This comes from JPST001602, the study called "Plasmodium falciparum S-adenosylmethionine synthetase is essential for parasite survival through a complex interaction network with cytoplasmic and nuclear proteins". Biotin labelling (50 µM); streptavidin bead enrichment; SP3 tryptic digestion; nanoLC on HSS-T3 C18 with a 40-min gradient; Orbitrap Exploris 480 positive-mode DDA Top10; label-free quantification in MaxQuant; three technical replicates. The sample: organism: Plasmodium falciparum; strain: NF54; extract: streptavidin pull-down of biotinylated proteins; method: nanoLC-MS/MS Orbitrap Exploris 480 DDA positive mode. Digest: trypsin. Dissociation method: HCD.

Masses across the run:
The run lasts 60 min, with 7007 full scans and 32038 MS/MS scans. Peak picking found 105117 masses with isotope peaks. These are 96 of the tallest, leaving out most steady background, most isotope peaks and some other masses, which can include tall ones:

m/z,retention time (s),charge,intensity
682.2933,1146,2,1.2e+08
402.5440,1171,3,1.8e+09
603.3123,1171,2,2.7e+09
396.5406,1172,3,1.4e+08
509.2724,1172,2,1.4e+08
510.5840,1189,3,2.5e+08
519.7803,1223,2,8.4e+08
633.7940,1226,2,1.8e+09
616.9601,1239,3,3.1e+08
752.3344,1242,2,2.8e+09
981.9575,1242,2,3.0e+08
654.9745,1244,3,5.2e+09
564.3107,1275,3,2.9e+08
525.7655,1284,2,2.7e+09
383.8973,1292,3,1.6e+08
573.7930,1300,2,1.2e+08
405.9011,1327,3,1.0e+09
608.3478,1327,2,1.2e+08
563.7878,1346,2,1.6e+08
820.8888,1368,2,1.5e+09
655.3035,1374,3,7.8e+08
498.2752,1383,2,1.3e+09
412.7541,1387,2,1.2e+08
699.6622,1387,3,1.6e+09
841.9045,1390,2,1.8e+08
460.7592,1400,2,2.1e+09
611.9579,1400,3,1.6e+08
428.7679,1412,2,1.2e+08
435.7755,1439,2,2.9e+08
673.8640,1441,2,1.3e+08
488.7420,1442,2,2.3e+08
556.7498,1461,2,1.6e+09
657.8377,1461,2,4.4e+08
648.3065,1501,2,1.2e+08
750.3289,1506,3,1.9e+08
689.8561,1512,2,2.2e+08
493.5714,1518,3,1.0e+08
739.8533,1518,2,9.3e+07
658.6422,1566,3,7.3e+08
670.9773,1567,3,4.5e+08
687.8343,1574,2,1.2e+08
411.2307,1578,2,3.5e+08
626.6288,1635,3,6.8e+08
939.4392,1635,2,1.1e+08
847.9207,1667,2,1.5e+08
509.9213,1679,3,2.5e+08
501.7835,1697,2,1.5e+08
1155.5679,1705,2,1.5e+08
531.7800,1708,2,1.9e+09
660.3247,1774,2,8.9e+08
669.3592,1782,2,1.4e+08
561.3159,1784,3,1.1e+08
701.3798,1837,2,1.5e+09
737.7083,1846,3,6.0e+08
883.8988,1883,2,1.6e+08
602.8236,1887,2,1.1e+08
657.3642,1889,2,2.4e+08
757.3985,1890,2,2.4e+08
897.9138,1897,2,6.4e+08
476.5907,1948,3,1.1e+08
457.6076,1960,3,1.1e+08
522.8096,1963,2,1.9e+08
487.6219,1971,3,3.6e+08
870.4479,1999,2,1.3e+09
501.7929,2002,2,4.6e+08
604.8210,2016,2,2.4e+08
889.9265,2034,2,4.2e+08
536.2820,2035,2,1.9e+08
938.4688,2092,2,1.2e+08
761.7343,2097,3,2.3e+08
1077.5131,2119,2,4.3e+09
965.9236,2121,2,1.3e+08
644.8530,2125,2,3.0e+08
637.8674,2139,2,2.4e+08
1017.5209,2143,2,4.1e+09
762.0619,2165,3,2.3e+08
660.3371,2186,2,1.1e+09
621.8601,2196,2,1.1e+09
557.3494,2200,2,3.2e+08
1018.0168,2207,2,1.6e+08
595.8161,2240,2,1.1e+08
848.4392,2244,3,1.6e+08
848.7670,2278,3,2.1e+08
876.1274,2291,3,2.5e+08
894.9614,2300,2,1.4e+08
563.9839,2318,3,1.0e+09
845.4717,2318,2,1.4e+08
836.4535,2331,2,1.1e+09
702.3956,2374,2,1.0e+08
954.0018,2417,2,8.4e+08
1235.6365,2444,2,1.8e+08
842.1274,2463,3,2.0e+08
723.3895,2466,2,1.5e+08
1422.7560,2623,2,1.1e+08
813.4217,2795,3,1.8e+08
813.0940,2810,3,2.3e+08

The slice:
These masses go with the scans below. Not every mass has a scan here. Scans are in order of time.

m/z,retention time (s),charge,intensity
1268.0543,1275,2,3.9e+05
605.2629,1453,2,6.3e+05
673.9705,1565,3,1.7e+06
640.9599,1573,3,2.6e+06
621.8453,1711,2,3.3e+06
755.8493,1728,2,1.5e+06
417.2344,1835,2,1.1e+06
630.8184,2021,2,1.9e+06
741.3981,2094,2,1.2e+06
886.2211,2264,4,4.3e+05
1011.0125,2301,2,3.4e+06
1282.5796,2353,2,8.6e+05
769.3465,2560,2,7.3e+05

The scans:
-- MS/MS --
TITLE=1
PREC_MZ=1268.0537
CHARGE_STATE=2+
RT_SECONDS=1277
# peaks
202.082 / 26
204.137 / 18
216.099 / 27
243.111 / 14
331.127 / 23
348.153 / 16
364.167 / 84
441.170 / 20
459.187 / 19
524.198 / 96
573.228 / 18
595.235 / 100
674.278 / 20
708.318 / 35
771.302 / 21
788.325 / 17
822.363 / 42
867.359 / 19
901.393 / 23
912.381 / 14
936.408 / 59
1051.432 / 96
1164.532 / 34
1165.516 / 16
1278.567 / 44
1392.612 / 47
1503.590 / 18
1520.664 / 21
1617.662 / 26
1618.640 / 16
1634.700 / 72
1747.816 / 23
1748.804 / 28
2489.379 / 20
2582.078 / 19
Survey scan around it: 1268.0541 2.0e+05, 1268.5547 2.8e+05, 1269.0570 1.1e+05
Peaks accounted for: 204.137 y(2) +GK; 364.167 y(3) +C[Carbamidomethyl]; 524.198 y(4) +C[Carbamidomethyl]; 595.235 y(5) +A; 708.318 y(6) +L; 822.363 y(7) +N; 936.408 y(8) +N; 1051.432 y(9) +D; 1164.532 y(10) +I; 1278.567 y(11) +N; 1392.612 y(12) +N; 1520.664 y(13) +Q; 1634.700 y(14) +N; 1747.816 y(15) +L; 202.082 b(2) +NS; 331.127 b(3) +E; 459.187 b(4) +Q; 573.228 b(5) +N; 674.278 b(6) +T; 788.325 b(7) +N; 901.393 b(8) +L; 1617.662 y(14)-NH3; 441.170 b(4)-H2O; 771.302 b(7)-NH3; 216.099 int NT; 243.111 int QN; 1748.804 y(15) 13C
Best candidate: NSEQNTNLNQNNIDNNLAC[Carbamidomethyl]C[Carbamidomethyl]GK (prob. 98%)

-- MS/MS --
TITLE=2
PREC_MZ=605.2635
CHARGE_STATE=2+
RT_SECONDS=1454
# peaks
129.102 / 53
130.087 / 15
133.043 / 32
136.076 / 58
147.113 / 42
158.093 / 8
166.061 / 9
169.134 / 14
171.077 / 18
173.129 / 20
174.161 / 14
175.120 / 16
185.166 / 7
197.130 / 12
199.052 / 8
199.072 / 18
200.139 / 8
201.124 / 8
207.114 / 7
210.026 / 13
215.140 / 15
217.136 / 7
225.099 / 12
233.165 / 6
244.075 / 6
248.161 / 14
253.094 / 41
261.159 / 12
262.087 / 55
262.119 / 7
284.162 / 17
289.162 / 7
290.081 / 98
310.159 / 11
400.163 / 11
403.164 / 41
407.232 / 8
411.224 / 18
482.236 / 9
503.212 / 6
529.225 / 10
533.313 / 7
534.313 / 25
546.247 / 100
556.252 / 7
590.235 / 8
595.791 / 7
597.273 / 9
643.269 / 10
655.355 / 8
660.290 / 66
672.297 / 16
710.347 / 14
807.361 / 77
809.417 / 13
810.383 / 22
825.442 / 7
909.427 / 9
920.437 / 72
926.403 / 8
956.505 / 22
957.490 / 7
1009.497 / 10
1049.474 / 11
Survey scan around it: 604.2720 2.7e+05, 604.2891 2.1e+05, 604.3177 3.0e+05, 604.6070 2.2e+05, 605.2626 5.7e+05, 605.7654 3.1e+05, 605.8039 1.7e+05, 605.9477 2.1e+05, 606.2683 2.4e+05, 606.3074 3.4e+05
Peaks accounted for: 175.120 y(1) +R; 289.162 y(3) +GG; 546.247 y(5) +PC[Carbamidomethyl]; 660.290 y(6) +N; 807.361 y(7) +F; 920.437 y(8) +L; 1049.474 y(9) +E; 290.081 b(2) +C[Carbamidomethyl]E; 403.164 b(3) +L; 158.093 y(1)-NH3; 529.225 y(5)-NH3; 643.269 y(6)-NH3; 133.043 a(1); 262.087 a(2); 233.165 int LF-CO; 261.159 int LF; 262.119 int FN
Best candidate: C[Carbamidomethyl]ELFNPC[Carbamidomethyl]GGR (prob. 99%)

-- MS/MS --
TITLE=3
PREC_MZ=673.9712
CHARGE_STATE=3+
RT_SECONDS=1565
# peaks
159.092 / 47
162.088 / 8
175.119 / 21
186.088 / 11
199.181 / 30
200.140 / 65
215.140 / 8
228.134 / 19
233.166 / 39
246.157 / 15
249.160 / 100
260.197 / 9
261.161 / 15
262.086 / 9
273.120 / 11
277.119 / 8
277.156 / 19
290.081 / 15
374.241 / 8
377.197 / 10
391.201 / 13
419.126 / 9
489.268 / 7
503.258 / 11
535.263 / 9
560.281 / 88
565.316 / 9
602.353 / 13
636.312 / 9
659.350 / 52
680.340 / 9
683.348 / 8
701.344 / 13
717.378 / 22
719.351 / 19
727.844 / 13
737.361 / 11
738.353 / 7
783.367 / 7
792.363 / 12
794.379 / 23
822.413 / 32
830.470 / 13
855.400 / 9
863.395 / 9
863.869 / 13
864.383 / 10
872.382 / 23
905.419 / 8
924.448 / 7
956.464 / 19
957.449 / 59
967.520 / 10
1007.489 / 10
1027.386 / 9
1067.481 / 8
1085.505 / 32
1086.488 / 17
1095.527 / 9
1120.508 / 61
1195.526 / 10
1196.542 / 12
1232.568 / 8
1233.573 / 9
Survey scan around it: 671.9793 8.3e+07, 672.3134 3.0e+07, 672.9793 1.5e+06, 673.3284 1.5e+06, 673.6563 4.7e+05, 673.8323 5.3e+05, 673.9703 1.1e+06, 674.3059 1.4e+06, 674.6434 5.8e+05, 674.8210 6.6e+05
Peaks accounted for: 260.197 y(2) +IK; 374.241 y(3) +N; 489.268 y(4) +D; 602.353 y(5) +I; 717.378 y(6) +D; 830.470 y(7) +I; 967.520 y(8) +H; 727.844 y(12)++; 792.363 y(13)++ +E; 872.382 y(14)++ +C[Carbamidomethyl]; 277.156 b(2) +YL; 783.367 y(13)-H2O++; 863.869 y(14)-NH3++; 249.160 a(2); 419.126 int C[Carbamidomethyl]EE
Best candidate: YLC[Carbamidomethyl]EENDEHIDIDNIK (prob. 99%)
Likely interfering peptide: NLYYNDNYLR, charge 2, m/z 674.32; its peaks: 175.119 y(1); 228.134 b(2); 391.201 b(3); 680.340 y(5); 794.379 y(6); 957.449 y(7); 1120.508 y(8)

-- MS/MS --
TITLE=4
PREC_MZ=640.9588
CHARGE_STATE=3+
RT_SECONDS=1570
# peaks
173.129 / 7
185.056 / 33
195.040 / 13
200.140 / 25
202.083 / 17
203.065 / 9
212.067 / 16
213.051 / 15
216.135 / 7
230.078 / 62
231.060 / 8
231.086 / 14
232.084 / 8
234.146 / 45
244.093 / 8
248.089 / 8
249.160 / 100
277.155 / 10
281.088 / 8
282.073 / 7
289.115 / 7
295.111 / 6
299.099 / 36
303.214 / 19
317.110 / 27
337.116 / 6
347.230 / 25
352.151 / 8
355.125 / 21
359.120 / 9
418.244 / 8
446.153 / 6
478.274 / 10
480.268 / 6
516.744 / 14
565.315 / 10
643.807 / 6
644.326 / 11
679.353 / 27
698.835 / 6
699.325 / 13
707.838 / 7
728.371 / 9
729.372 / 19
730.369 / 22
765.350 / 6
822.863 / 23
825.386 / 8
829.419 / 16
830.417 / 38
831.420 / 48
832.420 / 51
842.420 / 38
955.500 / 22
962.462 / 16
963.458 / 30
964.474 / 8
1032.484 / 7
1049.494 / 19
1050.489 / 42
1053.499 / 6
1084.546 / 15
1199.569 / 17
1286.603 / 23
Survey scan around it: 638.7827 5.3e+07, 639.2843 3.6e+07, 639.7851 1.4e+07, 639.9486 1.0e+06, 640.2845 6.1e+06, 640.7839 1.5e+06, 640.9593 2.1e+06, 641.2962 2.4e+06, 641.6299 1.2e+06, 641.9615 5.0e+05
Peaks accounted for: 303.214 y(2) +RK; 418.244 y(3) +D; 565.315 y(4) +F; 679.353 y(5) +N; 842.420 y(6) +Y; 955.500 y(7) +L; 1084.546 y(8) +E; 1199.569 y(9) +D; 1286.603 y(10) +S; 643.807 y(10)++; 707.838 y(11)++ +Q; 765.350 y(12)++ +D; 822.863 y(13)++ +D; 277.155 b(2) +YI; 825.386 y(6)-NH3; 698.835 y(11)-H2O++; 699.325 y(11)-NH3++; 249.160 a(2); 359.120 int DDQ; 446.153 int DDQS
Best candidate: YIDDQSDELYNFDRK (prob. 99%)

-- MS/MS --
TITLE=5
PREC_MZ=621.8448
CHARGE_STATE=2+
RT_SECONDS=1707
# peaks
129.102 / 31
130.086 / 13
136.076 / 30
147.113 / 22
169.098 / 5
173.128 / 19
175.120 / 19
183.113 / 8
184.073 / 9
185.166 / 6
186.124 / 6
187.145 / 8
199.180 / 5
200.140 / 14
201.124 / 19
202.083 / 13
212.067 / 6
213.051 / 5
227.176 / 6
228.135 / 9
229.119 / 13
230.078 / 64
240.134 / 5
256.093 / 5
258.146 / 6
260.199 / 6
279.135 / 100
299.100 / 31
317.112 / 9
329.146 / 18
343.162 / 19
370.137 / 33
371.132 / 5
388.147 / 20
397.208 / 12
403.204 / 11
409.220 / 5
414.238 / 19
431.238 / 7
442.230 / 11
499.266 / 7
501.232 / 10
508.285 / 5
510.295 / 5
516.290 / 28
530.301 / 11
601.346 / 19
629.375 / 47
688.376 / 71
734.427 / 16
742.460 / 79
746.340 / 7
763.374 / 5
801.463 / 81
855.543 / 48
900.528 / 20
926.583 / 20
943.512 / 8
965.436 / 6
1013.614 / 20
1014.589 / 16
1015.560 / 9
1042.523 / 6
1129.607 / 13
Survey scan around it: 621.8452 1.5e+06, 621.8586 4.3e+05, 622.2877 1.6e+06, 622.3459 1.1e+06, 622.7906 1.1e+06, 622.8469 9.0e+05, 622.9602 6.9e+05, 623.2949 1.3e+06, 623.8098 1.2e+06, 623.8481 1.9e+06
Peaks accounted for: 175.120 y(1) +R; 403.204 y(3) +NN; 516.290 y(4) +L; 629.375 y(5) +I; 742.460 y(6) +I; 855.543 y(7) +I; 926.583 y(8) +A; 1013.614 y(9) +S; 230.078 b(2) +ND; 317.112 b(3) +S; 388.147 b(4) +A; 501.232 b(5) +I; 499.266 y(4)-NH3; 212.067 b(2)-H2O; 213.051 b(2)-NH3; 299.100 b(3)-H2O; 370.137 b(4)-H2O; 202.083 a(2)
Best candidate: NDSAIIILNNR (prob. 99%)

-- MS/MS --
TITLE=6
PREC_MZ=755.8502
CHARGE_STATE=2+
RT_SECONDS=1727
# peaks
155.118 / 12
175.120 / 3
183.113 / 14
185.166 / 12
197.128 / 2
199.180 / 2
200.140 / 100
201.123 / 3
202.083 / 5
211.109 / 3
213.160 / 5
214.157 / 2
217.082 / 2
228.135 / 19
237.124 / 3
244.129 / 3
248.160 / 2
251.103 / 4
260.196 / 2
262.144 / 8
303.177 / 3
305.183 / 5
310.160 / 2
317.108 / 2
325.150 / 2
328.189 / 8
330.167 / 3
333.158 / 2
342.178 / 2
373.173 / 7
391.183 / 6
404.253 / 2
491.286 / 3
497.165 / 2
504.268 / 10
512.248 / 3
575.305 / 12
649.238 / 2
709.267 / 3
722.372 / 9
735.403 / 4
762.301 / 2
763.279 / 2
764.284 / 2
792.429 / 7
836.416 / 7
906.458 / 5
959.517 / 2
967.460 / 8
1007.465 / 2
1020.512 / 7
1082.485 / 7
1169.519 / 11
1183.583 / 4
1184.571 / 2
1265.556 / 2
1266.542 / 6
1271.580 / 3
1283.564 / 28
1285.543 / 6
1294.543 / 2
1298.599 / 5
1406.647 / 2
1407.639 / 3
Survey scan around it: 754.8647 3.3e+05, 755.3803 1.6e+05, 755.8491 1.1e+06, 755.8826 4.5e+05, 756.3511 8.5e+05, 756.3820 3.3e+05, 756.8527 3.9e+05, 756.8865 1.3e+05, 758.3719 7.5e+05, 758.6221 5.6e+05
Peaks accounted for: 262.144 y(2) +DK; 391.183 y(3) +E; 504.268 y(4) +L; 575.305 y(5) +A; 722.372 y(6) +F; 836.416 y(7) +N; 967.460 y(8) +M; 1082.485 y(9) +D; 1169.519 y(10) +S; 1283.564 y(11) +N; 228.135 b(2) +NI; 342.178 b(3) +N; 244.129 y(2)-H2O; 373.173 y(3)-H2O; 1265.556 y(11)-H2O; 1266.542 y(11)-NH3; 211.109 b(2)-NH3; 325.150 b(3)-NH3; 200.140 a(2); 202.083 int NS; 317.108 int NSD; 333.158 int NFA
Best candidate: NINSDMNFALEDK (prob. 99%)

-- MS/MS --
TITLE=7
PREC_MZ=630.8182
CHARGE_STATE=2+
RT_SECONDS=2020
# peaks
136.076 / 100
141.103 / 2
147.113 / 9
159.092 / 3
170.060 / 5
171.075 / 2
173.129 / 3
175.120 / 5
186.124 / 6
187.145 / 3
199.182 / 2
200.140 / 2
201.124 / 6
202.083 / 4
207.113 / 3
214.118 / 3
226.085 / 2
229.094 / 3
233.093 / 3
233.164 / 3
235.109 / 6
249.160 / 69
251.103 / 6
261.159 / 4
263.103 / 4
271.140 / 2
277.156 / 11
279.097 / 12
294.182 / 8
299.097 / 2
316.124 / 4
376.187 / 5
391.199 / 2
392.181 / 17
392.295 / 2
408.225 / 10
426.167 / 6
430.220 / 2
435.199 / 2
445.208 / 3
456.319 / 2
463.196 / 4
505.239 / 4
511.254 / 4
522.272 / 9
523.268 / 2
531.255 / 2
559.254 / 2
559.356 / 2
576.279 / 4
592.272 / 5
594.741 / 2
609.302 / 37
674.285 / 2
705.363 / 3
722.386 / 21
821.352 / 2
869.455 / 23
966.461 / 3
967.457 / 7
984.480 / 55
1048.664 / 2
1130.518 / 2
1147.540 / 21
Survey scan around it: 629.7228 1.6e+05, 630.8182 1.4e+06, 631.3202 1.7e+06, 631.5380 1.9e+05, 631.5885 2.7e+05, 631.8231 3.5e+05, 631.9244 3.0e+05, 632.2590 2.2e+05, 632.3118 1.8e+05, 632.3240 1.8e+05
Peaks accounted for: 147.113 y(1) +K; 294.182 y(2) +F; 408.225 y(3) +N; 522.272 y(4) +N; 609.302 y(5) +S; 722.386 y(6) +L; 869.455 y(7) +F; 984.480 y(8) +D; 1147.540 y(9) +Y; 277.156 b(2) +IY; 392.181 b(3) +D; 967.457 b(8); 391.199 y(3)-NH3; 505.239 y(4)-NH3; 592.272 y(5)-NH3; 705.363 y(6)-NH3; 1130.518 y(9)-NH3; 249.160 a(2); 173.129 int LS-CO; 201.124 int LS; 202.083 int SN; 229.094 int NN; 233.164 int FL-CO; 235.109 int DF-CO; 251.103 int YD-CO; 261.159 int FL; 263.103 int DF; 279.097 int YD; 316.124 int SNN; 376.187 int DFL; 426.167 int YDF; 463.196 int SNNF; 136.076 immonium Y
Best candidate: IYDFLSNNFK (prob. 99%)

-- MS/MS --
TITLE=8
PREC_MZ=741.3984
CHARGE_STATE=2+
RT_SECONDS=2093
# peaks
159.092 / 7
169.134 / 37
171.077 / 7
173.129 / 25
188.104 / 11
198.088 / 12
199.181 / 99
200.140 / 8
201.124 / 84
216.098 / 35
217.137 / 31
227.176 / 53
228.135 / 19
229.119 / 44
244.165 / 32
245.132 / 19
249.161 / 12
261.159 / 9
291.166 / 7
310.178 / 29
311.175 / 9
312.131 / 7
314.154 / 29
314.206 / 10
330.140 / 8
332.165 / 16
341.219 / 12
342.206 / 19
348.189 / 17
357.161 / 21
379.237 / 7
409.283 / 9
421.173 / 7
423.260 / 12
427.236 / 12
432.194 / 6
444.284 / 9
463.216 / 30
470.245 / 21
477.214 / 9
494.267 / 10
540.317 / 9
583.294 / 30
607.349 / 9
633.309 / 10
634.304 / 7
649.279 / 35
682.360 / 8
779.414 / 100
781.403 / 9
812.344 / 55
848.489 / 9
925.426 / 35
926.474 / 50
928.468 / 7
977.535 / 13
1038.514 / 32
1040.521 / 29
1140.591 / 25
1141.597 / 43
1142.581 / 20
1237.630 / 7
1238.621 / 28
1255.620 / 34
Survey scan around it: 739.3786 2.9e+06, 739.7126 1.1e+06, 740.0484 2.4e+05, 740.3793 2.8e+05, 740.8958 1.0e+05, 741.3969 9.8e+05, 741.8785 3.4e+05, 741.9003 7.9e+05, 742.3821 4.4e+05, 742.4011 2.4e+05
Peaks accounted for: 310.178 y(2) +YK; 423.260 y(3) +I; 583.294 y(4) +C[Carbamidomethyl]; 682.360 y(5) +V; 779.414 y(6) +P; 926.474 y(7) +F; 1040.521 y(8) +N; 1255.620 y(10) +NT; 227.176 b(2) +LL; 341.219 b(3) +N; 199.181 a(2); 312.131 int NTN-H2O; 330.140 int NTN; 357.161 int PVC[Carbamidomethyl]; 470.245 int PVC[Carbamidomethyl]I; 477.214 int NTNF; 633.309 int PVC[Carbamidomethyl]IY
Best candidate: LLNTNFPVC[Carbamidomethyl]IYK (prob. 99%)

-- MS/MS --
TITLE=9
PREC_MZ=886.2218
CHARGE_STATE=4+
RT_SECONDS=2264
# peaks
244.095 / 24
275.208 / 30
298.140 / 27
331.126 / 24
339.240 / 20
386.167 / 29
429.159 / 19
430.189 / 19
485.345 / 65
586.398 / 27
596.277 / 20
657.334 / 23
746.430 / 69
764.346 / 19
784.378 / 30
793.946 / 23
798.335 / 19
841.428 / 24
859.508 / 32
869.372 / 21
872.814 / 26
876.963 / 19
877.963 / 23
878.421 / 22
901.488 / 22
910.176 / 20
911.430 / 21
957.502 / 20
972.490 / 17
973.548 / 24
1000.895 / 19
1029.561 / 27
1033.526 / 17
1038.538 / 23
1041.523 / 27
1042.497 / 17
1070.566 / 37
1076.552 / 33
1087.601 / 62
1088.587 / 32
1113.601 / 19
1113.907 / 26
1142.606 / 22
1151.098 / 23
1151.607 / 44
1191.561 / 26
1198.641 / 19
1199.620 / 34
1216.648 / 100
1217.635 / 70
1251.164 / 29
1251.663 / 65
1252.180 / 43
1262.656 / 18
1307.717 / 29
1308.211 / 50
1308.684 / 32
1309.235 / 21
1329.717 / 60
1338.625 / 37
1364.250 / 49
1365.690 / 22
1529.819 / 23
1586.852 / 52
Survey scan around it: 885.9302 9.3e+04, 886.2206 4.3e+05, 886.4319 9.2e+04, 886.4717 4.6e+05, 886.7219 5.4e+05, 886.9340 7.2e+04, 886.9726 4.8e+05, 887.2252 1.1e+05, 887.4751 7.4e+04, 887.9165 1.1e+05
Peaks accounted for: 275.208 y(2) +KK; 485.345 y(4) +PI; 586.398 y(5) +T; 746.430 y(6) +C[Carbamidomethyl]; 859.508 y(7) +I; 973.548 y(8) +N; 1087.601 y(9) +N; 1216.648 y(10) +E; 1329.717 y(11) +I; 1529.819 y(13) +SL; 1586.852 y(14) +G; 793.946 y(14)++; 1029.561 y(18)++; 1151.098 y(20)++ +DK; 1251.164 y(22)++ +SI; 1307.717 y(23)++ +L; 1364.250 y(24)++ +I; 430.189 b(4); 1041.523 b(10); 1070.566 y(9)-NH3; 1198.641 y(10)-H2O; 1199.620 y(10)-NH3; 1142.606 y(20)-NH3++; 298.140 b(3)-H2O; 798.335 b(8)-NH3; 244.095 int EN; 331.126 int SEN; 339.240 int PIK; 386.167 int NGDV; 1151.607 y(20)++ 13C; 1251.663 y(22)++ 13C; 1308.211 y(23)++ 13C
Best candidate: VSENNGDVILSIDKEQTIGSLIENNIC[Carbamidomethyl]TPIKK (prob. 99%)

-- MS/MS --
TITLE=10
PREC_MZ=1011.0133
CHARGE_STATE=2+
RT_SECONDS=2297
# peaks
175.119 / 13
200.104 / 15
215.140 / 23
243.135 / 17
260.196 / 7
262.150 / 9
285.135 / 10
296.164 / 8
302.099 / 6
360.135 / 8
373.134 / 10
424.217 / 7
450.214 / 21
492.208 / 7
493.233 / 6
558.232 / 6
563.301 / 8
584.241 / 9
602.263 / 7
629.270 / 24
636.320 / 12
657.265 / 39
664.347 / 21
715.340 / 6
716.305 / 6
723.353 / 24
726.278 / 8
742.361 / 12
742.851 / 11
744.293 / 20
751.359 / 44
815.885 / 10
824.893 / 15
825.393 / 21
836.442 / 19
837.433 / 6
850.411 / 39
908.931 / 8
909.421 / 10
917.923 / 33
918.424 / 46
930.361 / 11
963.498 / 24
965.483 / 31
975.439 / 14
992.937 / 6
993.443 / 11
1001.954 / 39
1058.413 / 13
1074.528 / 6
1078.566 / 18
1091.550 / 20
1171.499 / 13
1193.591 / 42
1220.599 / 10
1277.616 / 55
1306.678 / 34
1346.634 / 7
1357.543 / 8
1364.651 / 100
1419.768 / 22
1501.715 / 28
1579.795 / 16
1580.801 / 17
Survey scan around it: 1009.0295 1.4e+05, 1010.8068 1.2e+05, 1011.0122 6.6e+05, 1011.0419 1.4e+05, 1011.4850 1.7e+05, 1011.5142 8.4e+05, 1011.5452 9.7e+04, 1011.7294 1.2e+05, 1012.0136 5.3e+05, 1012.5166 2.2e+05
Peaks accounted for: 260.196 y(2) +IK; 636.320 y(6); 723.353 y(7) +S; 836.442 y(8) +L; 965.483 y(9) +E; 1078.566 y(10) +I; 1193.591 y(11) +D; 1306.678 y(12) +L; 1419.768 y(13) +L; 1579.795 y(14) +C[Carbamidomethyl]; 243.135 b(2) +EI; 602.263 b(5) +AQC[Carbamidomethyl]; 715.340 b(6) +L; 296.164 b(3)-H2O; 424.217 b(4)-H2O; 215.140 a(2); 360.135 int AQC[Carbamidomethyl]; 1580.801 y(14) 13C
Best candidate: EIAQC[Carbamidomethyl]LLDIELSSSSDIK (prob. 99%)

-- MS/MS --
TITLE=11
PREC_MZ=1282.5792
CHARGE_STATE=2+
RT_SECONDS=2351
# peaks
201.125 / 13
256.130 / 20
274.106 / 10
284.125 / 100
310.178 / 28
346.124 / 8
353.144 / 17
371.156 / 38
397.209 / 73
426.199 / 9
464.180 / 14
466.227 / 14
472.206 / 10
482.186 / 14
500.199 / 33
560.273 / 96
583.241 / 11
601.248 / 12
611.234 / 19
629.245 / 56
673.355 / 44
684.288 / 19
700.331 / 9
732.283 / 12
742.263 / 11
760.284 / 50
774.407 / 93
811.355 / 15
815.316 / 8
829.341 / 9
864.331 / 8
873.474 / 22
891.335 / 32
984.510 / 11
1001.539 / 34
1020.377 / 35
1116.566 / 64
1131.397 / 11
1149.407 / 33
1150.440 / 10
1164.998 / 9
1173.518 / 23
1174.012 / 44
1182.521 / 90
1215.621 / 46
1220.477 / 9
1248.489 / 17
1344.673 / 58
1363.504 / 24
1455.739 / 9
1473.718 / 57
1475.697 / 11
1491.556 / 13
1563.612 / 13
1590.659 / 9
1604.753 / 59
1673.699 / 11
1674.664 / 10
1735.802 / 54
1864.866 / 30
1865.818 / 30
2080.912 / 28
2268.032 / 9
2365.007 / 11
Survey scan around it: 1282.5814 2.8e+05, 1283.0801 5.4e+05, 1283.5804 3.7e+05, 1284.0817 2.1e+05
Peaks accounted for: 310.178 y(2) +YK; 397.209 y(3) +S; 560.273 y(4) +Y; 673.355 y(5) +L; 774.407 y(6) +T; 873.474 y(7) +V; 1001.539 y(8) +Q; 1116.566 y(9) +D; 1215.621 y(10) +V; 1344.673 y(11) +E; 1473.718 y(12) +E; 1604.753 y(13) +M; 1735.802 y(14) +M; 1864.866 y(15) +E; 2080.912 y(17) +SE; 1182.521 y(20)++ +PGE; 201.125 b(2) +SL; 1220.477 b(11); 1563.612 b(14) +EVD; 984.510 y(8)-NH3; 1173.518 y(20)-H2O++; 1174.012 y(20)-NH3++; 466.227 b(5)-H2O; 811.355 b(8)-H2O; 1674.664 b(15)-NH3; 274.106 int GES; 284.125 int PGE; 346.124 int ESE; 371.156 int PGES; 472.206 int EVDQ; 500.199 int PGESE; 629.245 int PGESEE
Best candidate: SLPGESEEMMEEVDQVTLYSYK (prob. 99%)

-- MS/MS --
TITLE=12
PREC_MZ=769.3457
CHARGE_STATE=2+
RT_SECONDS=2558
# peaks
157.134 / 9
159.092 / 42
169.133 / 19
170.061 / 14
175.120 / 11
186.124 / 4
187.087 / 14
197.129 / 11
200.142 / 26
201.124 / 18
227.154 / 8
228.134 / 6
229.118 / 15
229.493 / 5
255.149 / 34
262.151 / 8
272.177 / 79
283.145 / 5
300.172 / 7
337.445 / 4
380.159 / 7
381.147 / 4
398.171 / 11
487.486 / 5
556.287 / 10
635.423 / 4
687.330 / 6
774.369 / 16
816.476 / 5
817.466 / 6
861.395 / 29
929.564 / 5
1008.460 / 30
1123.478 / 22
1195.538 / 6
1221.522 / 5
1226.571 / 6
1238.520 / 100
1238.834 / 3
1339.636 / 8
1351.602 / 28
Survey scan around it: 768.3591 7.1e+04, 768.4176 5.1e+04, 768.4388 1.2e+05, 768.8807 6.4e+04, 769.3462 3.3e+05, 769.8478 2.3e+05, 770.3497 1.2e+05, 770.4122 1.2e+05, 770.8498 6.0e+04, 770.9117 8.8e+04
Peaks accounted for: 175.120 y(1) +R; 262.151 y(2) +S; 556.287 y(4) +FF; 687.330 y(5) +M; 774.369 y(6) +S; 861.395 y(7) +S; 1008.460 y(8) +F; 1123.478 y(9) +D; 1238.520 y(10) +D; 1351.602 y(11) +I; 300.172 b(2) +WI; 272.177 a(2); 201.124 int ID-CO; 229.118 int ID; 159.092 immonium W
Best candidate: WIDDFSSMFFSR (prob. 99%)

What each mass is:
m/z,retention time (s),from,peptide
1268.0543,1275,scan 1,NSEQNTNLNQNNIDNNLAC[Carbamidomethyl]C[Carbamidomethyl]GK
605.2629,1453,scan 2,C[Carbamidomethyl]ELFNPC[Carbamidomethyl]GGR
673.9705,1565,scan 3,YLC[Carbamidomethyl]EENDEHIDIDNIK
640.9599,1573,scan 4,YIDDQSDELYNFDRK
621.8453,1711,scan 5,NDSAIIILNNR
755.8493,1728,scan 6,NINSDMNFALEDK
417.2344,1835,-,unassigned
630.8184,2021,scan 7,IYDFLSNNFK
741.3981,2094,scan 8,LLNTNFPVC[Carbamidomethyl]IYK
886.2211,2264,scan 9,VSENNGDVILSIDKEQTIGSLIENNIC[Carbamidomethyl]TPIKK
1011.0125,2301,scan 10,EIAQC[Carbamidomethyl]LLDIELSSSSDIK
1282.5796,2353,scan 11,SLPGESEEMMEEVDQVTLYSYK
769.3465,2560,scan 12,WIDDFSSMFFSR